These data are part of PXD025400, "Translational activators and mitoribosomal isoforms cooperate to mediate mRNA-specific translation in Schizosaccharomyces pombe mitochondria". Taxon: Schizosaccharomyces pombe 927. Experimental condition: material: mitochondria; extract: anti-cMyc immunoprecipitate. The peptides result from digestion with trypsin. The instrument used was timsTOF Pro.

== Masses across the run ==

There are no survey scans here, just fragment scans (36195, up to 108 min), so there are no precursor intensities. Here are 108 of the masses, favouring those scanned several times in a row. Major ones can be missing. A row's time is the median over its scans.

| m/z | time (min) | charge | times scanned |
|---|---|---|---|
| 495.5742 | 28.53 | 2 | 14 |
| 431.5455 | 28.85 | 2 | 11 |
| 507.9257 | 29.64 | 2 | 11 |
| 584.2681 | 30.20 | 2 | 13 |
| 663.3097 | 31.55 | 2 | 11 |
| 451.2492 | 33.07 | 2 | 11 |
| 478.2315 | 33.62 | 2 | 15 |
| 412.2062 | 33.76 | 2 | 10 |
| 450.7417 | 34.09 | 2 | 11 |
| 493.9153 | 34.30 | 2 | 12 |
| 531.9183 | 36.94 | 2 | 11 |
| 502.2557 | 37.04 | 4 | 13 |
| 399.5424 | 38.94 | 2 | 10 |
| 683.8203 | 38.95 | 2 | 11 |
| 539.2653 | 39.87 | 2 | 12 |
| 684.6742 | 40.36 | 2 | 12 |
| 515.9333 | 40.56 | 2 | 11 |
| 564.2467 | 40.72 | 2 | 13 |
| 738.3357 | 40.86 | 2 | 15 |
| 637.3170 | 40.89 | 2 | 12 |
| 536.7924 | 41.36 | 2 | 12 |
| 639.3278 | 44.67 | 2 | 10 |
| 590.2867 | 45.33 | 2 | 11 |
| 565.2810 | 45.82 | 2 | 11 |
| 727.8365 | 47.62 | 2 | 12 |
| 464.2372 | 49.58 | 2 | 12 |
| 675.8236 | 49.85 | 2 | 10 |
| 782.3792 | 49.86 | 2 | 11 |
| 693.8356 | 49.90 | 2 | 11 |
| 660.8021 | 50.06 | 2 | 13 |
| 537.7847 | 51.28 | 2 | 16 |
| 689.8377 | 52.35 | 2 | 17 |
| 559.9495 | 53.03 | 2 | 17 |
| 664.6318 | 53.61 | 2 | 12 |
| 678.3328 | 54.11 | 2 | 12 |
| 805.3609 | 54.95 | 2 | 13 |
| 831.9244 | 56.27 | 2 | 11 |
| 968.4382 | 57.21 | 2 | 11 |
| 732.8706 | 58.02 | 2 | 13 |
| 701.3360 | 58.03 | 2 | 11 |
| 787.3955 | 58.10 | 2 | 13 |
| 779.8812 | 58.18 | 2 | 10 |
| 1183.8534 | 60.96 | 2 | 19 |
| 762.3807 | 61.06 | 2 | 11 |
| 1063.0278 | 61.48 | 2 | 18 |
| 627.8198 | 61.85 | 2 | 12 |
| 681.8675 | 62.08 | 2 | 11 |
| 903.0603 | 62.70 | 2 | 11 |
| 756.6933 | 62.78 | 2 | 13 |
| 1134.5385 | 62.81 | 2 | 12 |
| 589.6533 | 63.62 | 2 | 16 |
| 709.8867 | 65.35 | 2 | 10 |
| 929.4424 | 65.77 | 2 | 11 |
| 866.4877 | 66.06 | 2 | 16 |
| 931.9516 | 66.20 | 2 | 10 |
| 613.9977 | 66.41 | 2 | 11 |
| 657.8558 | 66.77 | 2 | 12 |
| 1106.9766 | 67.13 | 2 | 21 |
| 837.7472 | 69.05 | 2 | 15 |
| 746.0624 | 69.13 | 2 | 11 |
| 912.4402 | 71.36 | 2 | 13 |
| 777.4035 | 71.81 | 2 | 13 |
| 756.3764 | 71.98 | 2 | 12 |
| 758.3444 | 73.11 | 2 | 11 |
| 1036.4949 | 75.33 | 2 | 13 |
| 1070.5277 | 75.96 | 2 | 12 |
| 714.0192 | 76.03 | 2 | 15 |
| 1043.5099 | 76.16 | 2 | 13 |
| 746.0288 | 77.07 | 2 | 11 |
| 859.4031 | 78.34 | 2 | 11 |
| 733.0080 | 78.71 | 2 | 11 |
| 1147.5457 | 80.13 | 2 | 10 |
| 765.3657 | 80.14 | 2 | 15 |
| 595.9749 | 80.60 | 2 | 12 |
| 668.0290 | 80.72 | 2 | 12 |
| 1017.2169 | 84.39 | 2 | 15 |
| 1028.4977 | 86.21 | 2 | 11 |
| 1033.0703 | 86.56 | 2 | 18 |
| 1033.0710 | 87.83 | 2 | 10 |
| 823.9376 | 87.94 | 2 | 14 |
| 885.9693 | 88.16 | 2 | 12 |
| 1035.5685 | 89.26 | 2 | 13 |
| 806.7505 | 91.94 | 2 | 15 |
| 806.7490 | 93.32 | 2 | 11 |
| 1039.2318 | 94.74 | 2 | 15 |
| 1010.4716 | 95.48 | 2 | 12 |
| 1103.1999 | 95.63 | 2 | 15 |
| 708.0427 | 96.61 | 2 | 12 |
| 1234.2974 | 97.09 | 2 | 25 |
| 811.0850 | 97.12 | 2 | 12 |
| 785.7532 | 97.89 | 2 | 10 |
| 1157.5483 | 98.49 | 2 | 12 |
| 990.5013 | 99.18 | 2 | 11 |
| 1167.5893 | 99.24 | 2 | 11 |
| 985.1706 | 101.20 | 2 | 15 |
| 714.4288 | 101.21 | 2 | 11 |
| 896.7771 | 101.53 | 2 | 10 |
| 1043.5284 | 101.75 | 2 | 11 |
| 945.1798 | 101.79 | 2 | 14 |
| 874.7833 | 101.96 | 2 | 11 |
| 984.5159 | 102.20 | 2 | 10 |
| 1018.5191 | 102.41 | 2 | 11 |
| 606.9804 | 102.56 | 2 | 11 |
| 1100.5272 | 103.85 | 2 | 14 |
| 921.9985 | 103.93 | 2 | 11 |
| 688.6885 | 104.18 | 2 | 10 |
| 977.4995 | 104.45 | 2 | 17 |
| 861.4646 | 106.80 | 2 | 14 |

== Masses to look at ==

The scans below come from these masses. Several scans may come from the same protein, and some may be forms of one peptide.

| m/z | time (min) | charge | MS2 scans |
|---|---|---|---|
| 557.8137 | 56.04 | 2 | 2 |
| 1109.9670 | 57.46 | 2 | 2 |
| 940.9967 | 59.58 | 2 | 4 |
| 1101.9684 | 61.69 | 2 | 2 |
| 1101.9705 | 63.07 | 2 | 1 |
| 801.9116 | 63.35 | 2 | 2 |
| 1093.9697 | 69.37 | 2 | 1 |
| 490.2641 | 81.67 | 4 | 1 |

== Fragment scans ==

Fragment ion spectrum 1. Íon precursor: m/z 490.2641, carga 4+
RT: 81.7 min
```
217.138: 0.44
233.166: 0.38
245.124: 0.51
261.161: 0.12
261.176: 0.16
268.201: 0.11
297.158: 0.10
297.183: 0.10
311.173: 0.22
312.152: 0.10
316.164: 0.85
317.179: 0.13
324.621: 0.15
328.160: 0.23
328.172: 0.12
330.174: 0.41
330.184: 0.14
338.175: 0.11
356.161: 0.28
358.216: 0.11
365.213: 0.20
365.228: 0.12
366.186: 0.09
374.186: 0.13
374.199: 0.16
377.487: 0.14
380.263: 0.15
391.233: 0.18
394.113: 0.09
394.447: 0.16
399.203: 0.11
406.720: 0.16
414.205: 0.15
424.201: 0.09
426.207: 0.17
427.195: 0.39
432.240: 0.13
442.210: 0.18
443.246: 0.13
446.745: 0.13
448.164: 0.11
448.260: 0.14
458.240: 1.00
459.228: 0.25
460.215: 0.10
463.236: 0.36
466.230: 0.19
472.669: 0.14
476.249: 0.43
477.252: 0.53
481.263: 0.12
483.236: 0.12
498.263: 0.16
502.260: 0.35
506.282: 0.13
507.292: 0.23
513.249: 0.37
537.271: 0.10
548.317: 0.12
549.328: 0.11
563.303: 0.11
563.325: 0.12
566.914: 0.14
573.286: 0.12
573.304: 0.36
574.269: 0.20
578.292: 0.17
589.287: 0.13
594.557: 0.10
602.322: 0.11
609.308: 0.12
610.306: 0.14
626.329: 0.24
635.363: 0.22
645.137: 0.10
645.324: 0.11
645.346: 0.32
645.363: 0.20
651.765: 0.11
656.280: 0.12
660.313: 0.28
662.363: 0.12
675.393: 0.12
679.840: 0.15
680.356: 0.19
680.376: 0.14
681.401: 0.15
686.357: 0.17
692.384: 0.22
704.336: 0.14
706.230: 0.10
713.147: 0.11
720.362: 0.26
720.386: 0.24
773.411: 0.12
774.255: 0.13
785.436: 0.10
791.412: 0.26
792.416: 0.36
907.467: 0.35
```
Suggested sequence: unknown

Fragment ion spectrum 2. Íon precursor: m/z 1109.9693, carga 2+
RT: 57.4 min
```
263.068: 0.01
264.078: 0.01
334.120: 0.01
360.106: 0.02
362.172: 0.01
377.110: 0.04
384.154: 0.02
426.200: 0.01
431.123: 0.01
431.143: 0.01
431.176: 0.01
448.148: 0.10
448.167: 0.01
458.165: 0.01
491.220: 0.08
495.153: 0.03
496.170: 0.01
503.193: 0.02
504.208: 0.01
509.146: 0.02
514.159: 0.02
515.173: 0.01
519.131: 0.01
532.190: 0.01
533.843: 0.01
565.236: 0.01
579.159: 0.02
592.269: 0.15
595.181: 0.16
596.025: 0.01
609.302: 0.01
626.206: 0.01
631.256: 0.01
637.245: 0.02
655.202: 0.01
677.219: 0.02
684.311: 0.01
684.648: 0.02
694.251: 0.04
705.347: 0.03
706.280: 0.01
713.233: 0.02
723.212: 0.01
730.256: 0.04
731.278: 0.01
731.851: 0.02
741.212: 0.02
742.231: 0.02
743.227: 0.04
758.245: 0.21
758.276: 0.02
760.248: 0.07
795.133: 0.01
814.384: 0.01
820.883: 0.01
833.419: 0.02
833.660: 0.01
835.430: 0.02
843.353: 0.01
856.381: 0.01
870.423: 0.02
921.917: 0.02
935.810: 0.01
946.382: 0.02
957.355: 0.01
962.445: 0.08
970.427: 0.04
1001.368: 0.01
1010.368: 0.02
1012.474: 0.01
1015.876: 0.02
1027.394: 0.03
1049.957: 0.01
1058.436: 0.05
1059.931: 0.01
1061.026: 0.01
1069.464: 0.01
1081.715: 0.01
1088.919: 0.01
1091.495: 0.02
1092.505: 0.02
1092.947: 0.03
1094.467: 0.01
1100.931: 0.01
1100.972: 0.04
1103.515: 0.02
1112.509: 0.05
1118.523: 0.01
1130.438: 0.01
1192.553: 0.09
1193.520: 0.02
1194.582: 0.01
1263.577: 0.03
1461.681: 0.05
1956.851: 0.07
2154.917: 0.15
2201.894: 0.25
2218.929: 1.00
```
Suggested sequence: DM[+15.9949]NAM[+15.9949]YPTATEEQLTNSDR
Match confidence: 99%
From: ERAD-associated E3 ubiquitin-protein ligase hrd1 (hrd1, O74757)
Explained peaks: 2218.929 [prec], 758.245 [b6], 595.181 [b5], 592.269 [y5], 448.148 [b4], 1192.553 [y10], 962.445 [y8], 491.220 [y4], 1956.851 [y17], 1461.681 [y13], 694.251 [b6-CH4SO], 377.110 [b3], 730.256 [a6], 1100.972 [prec-H2O²⁺], 970.427 [y17-NH3²⁺], 705.347 [y6], 1263.577 [y11], 1027.394 [b9], 833.419 [y7], 1092.505 [y9 M+1], 921.917 [y16²⁺], 1010.368 [b9-NH3], 741.212 [b6-NH3], 1091.495 [y9], 263.068 [b2], 362.172 [YPT internal], 431.123 [b4-NH3], 431.176 [ATEE internal]

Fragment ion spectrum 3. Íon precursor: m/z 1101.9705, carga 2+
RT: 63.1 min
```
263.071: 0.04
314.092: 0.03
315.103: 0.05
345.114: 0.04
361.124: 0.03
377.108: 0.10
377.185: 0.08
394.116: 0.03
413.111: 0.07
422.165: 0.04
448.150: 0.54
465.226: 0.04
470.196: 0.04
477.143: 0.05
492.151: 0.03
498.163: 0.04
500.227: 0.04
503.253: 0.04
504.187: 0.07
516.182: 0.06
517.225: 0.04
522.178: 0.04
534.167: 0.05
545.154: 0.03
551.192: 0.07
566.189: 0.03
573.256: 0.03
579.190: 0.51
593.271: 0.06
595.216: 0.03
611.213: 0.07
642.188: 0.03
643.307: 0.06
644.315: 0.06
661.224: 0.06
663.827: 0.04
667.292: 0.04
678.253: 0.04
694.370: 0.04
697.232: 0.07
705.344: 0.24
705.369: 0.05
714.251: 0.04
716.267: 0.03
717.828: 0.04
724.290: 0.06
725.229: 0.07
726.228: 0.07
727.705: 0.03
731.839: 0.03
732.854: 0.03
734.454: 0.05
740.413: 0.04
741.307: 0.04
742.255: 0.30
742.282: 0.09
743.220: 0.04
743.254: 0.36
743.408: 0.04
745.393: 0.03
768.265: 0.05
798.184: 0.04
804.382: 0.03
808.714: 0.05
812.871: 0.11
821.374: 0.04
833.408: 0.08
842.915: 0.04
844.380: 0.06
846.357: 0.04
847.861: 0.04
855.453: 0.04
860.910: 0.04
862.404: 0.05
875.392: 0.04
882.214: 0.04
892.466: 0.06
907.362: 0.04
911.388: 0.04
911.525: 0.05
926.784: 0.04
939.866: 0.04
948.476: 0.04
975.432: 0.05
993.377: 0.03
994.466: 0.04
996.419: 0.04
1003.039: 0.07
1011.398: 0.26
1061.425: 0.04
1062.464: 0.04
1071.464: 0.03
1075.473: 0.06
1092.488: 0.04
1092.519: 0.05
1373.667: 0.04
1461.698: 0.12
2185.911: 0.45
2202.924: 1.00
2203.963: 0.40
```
Against scan 2, the neutral mass is about 16.00 Da lighter. Shared peaks include that scan's b2, b3, b4, y6, y7 and y13. Shifted by that mass: that scan's b5 to 579.190, b6 to 742.255, b9 to 1011.398.
Suggested sequence: DM[+15.9949]NAMYPTATEEQLTNSDR
Match confidence: 99%
From: ERAD-associated E3 ubiquitin-protein ligase hrd1 (hrd1, O74757)
Explained peaks: 2202.924 [prec], 448.150 [b4], 579.190 [b5], 742.255 [b6], 1011.398 [b9], 705.344 [y6], 1461.698 [y13], 812.871 [y14²⁺], 377.108 [b3], 833.408 [y7], 377.185 [y3], 551.192 [a5], 725.229 [b6-NH3], 678.253 [b6-CH4SO], 263.071 [b2], 993.377 [b9-H2O]

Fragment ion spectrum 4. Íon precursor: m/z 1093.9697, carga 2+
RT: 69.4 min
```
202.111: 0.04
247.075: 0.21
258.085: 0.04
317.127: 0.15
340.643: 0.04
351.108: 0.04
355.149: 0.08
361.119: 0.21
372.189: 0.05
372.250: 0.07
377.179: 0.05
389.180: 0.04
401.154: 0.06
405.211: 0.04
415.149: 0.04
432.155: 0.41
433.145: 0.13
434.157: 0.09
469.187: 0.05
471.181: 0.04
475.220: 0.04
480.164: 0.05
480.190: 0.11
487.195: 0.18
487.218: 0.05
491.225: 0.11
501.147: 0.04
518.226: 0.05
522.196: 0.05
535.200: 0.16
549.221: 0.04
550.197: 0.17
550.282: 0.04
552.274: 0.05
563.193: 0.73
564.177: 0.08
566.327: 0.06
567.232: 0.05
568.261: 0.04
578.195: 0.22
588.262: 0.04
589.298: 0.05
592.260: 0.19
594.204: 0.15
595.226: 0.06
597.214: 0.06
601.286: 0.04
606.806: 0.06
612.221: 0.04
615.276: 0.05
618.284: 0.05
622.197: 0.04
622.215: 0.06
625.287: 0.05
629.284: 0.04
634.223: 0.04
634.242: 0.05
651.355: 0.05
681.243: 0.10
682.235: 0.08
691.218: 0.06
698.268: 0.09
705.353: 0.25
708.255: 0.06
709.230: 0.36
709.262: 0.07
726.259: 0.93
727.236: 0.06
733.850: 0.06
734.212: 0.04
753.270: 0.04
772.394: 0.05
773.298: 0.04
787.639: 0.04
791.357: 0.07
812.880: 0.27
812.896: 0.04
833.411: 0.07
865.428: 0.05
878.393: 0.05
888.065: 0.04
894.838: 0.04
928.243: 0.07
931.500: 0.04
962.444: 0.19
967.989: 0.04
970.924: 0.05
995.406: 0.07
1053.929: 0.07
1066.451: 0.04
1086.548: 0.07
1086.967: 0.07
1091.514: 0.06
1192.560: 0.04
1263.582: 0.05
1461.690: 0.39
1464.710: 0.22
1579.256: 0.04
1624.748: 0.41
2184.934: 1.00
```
Compared with scan 3, this peptide measures about 16.00 Da lighter. Shared peaks include that scan's y3, y6, y7, y13 and y14²⁺. Moved by the same mass: that scan's b2 to 247.075, b4 to 432.155, b5 to 563.193, b6 to 726.259, b9 to 995.406.
Suggested sequence: DMNAMYPTATEEQLTNSDR
Match confidence: 99%
From: ERAD-associated E3 ubiquitin-protein ligase hrd1 (hrd1, O74757)
Explained peaks: 726.259 [b6], 563.193 [b5], 432.155 [b4], 1624.748 [y14], 1461.690 [y13], 709.230 [b6-NH3], 812.880 [y14²⁺], 705.353 [y6], 361.119 [b3], 247.075 [b2], 962.444 [y8], 592.260 [y5], 535.200 [a5], 317.127 [MNA internal], 480.190 [NAMY internal], 491.225 [y4], 698.268 [a6], 833.411 [y7], 995.406 [b9], 1091.514 [y9], 708.255 [b6-H2O], 1263.582 [y11], 377.179 [y3], 878.393 [y15²⁺], 970.924 [y17²⁺], 1192.560 [y10], 588.262 [y10-NH3²⁺]

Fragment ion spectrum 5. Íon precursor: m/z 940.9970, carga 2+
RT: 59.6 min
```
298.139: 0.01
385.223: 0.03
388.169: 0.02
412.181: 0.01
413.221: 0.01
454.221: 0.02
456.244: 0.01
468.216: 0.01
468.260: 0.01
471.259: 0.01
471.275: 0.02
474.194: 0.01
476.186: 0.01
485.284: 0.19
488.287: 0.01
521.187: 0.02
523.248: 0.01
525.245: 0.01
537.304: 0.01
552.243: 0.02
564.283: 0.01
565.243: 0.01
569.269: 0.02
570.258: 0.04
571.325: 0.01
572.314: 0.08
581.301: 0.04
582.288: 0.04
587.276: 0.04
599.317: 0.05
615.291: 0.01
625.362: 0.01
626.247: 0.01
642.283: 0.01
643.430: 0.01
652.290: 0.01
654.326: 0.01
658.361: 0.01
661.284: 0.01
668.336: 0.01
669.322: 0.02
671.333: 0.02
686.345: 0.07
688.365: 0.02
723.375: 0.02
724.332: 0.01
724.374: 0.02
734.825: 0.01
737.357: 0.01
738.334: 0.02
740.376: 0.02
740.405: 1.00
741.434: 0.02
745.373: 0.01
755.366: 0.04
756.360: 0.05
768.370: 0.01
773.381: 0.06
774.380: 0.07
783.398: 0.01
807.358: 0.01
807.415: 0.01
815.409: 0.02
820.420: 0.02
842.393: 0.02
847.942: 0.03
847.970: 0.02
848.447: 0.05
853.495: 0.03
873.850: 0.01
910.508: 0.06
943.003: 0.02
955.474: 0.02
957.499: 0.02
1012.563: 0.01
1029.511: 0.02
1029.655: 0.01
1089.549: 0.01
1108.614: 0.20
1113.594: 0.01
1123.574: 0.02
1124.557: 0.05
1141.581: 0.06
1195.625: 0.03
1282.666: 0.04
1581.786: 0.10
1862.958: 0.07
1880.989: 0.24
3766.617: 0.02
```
Suggested sequence: SVIGNQSSPTGIPASPNVR
Match confidence: 99%
From: ERAD-associated E3 ubiquitin-protein ligase hrd1 (hrd1, O74757)
Explained peaks: 740.405 [y7], 1880.989 [prec], 1108.614 [y11], 485.284 [y4], 1581.786 [y16], 572.314 [y5], 686.345 [b7], 1141.581 [b12], 910.508 [y9], 773.381 [b8], 1124.557 [b12-NH3], 599.317 [b6], 848.447 [y17²⁺ M+1], 756.360 [b8-NH3], 582.288 [b6-NH3], 1282.666 [y13], 755.366 [b8-H2O], 581.301 [b6-H2O], 853.495 [y8], 1195.625 [y12], 847.942 [y17²⁺], 669.322 [b7-NH3], 1123.574 [b12-H2O], 723.375 [y7-NH3], 454.221 [b5-NH3], 668.336 [b7-H2O], 468.260 [y4-NH3], 471.259 [b5], 1113.594 [a12], 537.304 [PTGIPA internal]

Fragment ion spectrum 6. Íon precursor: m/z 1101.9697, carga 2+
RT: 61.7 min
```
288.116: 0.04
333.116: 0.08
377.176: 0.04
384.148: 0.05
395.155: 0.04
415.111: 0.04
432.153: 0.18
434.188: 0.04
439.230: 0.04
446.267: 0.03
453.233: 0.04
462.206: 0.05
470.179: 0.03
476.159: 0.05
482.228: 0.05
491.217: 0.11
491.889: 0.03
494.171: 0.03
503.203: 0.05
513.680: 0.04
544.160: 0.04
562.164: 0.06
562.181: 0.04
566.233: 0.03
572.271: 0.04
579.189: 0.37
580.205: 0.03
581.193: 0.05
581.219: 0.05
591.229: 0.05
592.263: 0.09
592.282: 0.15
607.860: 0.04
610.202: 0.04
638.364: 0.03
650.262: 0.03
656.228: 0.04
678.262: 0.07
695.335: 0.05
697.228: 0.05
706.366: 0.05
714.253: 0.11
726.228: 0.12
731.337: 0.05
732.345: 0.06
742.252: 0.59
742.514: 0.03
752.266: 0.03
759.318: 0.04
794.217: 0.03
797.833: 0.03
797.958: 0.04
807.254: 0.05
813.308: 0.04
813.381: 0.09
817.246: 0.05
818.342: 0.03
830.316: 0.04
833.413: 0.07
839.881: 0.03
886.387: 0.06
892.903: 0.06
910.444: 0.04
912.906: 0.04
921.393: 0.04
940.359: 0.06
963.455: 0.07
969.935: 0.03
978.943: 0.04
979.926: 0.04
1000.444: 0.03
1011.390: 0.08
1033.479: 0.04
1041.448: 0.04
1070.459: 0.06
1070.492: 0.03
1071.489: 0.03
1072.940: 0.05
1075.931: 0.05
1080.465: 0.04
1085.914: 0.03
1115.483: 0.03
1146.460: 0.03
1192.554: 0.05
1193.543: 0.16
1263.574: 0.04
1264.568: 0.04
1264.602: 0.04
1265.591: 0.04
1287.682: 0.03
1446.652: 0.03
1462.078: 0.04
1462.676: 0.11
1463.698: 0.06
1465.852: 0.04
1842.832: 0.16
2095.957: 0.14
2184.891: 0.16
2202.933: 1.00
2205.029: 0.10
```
The same precursor as scan 3. A modification may sit on another residue here, which would move the fragments between the two sites. Recurring here: that scan's b5, b6, b9, y3 and y7.
Suggested sequence: DMNAM[+15.9949]YPTATEEQLTNSDR
Match confidence: 99%
From: ERAD-associated E3 ubiquitin-protein ligase hrd1 (hrd1, O74757)
Explained peaks: 2202.933 [prec], 742.252 [b6], 579.189 [b5], 432.153 [b4], 1842.832 [y16], 491.217 [y4], 714.253 [a6], 592.263 [y5], 1011.390 [b9], 833.413 [y7], 886.387 [y15²⁺], 562.164 [b5-NH3], 940.359 [b8], 731.337 [y13²⁺], 1192.554 [y10], 912.906 [y16-H2O²⁺], 1264.568 [y11 M+1], 1263.574 [y11], 377.176 [y3], 978.943 [y17²⁺], 969.935 [y17-H2O²⁺]

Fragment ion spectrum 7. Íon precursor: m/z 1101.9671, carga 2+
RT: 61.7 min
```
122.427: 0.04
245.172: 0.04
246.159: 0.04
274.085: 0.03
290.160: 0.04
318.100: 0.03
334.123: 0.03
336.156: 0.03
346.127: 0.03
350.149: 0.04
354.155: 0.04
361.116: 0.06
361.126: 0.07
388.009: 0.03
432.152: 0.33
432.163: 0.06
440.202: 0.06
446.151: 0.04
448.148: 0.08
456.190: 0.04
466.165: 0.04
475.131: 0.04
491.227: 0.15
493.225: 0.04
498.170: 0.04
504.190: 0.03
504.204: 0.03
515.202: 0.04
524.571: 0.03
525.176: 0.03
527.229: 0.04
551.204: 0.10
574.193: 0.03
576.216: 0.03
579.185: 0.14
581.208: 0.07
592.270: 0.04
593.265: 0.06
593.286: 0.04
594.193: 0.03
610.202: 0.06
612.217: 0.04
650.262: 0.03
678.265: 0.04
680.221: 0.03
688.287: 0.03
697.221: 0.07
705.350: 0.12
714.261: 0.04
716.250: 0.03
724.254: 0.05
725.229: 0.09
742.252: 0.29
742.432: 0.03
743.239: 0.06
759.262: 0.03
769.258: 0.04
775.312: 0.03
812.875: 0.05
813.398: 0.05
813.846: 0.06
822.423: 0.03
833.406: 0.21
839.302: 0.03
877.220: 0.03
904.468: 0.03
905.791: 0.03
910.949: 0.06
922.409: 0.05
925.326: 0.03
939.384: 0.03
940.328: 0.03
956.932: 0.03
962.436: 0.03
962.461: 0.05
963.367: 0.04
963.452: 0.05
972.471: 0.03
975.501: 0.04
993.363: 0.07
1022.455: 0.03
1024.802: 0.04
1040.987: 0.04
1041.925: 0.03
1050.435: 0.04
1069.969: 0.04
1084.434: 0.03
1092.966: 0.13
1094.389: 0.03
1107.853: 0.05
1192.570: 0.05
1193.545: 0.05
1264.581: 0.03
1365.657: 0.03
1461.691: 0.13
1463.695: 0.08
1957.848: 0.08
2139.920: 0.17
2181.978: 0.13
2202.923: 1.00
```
Same precursor as scan 6 and at about the same time. Shared peaks include scan 6's b4, b5, b6, y4, y5 and y7.
Suggested sequence: DMNAM[+15.9949]YPTATEEQLTNSDR
Match confidence: 98%
From: ERAD-associated E3 ubiquitin-protein ligase hrd1 (hrd1, O74757)
Explained peaks: 2202.923 [prec], 432.152 [b4], 742.252 [b6], 833.406 [y7], 491.227 [y4], 579.185 [b5], 1461.691 [y13], 1092.966 [prec-H2O²⁺], 705.350 [y6], 725.229 [b6-NH3], 993.363 [b9-H2O], 361.116 [b3], 962.461 [y8], 812.875 [y14²⁺], 1069.969 [prec-CH4SO²⁺], 714.261 [a6], 592.270 [y5], 839.302 [b7]

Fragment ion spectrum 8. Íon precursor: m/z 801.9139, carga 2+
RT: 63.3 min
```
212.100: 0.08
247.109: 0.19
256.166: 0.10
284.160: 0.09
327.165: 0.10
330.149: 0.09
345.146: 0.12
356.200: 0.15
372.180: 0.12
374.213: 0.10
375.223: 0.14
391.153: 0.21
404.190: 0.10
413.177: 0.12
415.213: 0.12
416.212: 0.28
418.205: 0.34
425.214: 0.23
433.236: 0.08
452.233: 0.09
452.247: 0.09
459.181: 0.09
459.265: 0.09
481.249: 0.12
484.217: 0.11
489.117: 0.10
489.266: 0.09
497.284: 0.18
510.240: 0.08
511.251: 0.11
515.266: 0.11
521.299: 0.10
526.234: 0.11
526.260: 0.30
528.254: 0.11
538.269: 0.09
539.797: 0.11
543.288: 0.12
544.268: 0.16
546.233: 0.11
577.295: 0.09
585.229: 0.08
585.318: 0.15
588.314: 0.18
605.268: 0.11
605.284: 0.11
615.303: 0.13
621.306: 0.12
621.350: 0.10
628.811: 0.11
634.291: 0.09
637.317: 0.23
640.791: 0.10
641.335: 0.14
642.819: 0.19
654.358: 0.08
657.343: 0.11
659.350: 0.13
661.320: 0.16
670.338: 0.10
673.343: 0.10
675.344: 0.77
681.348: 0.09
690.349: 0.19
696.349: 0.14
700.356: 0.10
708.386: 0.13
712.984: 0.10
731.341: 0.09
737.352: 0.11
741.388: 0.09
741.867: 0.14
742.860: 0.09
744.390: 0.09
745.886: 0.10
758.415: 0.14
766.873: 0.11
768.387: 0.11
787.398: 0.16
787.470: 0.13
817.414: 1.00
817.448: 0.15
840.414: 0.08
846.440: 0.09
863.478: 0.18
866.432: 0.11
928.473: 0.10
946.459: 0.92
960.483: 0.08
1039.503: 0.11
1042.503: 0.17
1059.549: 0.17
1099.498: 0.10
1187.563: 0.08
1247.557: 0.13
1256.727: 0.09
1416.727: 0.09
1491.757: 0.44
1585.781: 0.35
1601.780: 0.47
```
Suggested sequence: TSLNQLEAASGINER
Match confidence: 99%
From: ERAD-associated E3 ubiquitin-protein ligase hrd1 (hrd1, O74757)
Explained peaks: 817.414 [y8], 946.459 [y9], 675.344 [y6], 418.205 [y3], 526.260 [b5-H2O], 416.212 [b4], 642.819 [y12-NH3²⁺], 588.314 [y5], 1042.503 [y10-NH3], 1059.549 [y10], 544.268 [b5], 657.343 [y6-H2O], 768.387 [b7-H2O], 928.473 [b9], 742.860 [y14-NH3²⁺], 284.160 [b3-H2O], 840.414 [b8-NH3]

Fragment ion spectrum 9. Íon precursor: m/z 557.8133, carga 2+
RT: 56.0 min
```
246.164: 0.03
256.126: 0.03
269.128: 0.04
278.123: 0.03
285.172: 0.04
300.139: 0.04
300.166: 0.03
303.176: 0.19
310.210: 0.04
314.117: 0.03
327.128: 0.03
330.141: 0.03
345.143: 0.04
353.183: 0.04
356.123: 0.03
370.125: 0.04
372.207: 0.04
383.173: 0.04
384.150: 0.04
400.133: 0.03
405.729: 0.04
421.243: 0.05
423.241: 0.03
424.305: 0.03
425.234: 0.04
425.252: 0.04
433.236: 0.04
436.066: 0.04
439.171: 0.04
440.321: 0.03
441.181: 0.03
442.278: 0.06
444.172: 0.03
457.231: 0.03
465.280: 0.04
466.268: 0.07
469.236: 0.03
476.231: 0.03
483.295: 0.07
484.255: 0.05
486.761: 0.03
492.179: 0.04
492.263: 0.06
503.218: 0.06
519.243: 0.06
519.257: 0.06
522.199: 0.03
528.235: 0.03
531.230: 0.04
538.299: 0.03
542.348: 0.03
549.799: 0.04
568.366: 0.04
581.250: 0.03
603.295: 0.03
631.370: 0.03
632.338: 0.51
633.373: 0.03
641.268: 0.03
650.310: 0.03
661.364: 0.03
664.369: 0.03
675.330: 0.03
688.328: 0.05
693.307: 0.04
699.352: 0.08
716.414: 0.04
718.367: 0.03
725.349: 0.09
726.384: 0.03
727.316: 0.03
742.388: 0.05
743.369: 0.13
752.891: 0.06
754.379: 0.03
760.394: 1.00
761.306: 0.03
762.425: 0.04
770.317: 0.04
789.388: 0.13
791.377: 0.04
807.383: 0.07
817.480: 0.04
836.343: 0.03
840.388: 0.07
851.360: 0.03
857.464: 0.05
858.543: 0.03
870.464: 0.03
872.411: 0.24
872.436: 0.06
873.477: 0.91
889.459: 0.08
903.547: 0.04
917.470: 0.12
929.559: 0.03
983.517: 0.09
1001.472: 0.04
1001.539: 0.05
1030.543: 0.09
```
Suggested sequence: LQIQLTDQR
Match confidence: 99%
From: ERAD-associated E3 ubiquitin-protein ligase hrd1 (hrd1, O74757)
Explained peaks: 760.394 [y6], 873.477 [y7], 632.338 [y5], 303.176 [y2], 743.369 [y6-NH3], 983.517 [y8-H2O], 483.295 [b4], 466.268 [b4-NH3], 519.257 [y4], 492.263 [y8-H2O²⁺], 742.388 [y6-H2O], 1001.539 [y8], 345.143 [TDQ internal], 465.280 [b4-H2O], 327.128 [TDQ-H2O internal]

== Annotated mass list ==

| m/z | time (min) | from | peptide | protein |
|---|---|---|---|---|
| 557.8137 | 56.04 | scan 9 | LQIQLTDQR | hrd1 |
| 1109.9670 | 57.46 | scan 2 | DM[+15.9949]NAM[+15.9949]YPTATEEQLTNSDR | hrd1 |
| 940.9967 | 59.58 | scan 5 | SVIGNQSSPTGIPASPNVR | hrd1 |
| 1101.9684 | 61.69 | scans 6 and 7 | DMNAM[+15.9949]YPTATEEQLTNSDR | hrd1 |
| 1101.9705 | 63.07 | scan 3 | DM[+15.9949]NAMYPTATEEQLTNSDR | hrd1 |
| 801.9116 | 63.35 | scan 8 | TSLNQLEAASGINER | hrd1 |
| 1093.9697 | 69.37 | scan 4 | DMNAMYPTATEEQLTNSDR | hrd1 |
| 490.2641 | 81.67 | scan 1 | unassigned | - |

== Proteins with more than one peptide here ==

- Scans 2, 3, 4, 5, 6, 7, 8 and 9: 4 peptides of ERAD-associated E3 ubiquitin-protein ligase hrd1 (hrd1, O74757). These scans cover residues 126-134, 272-290, 353-371 and 595-609 of its 677 residues.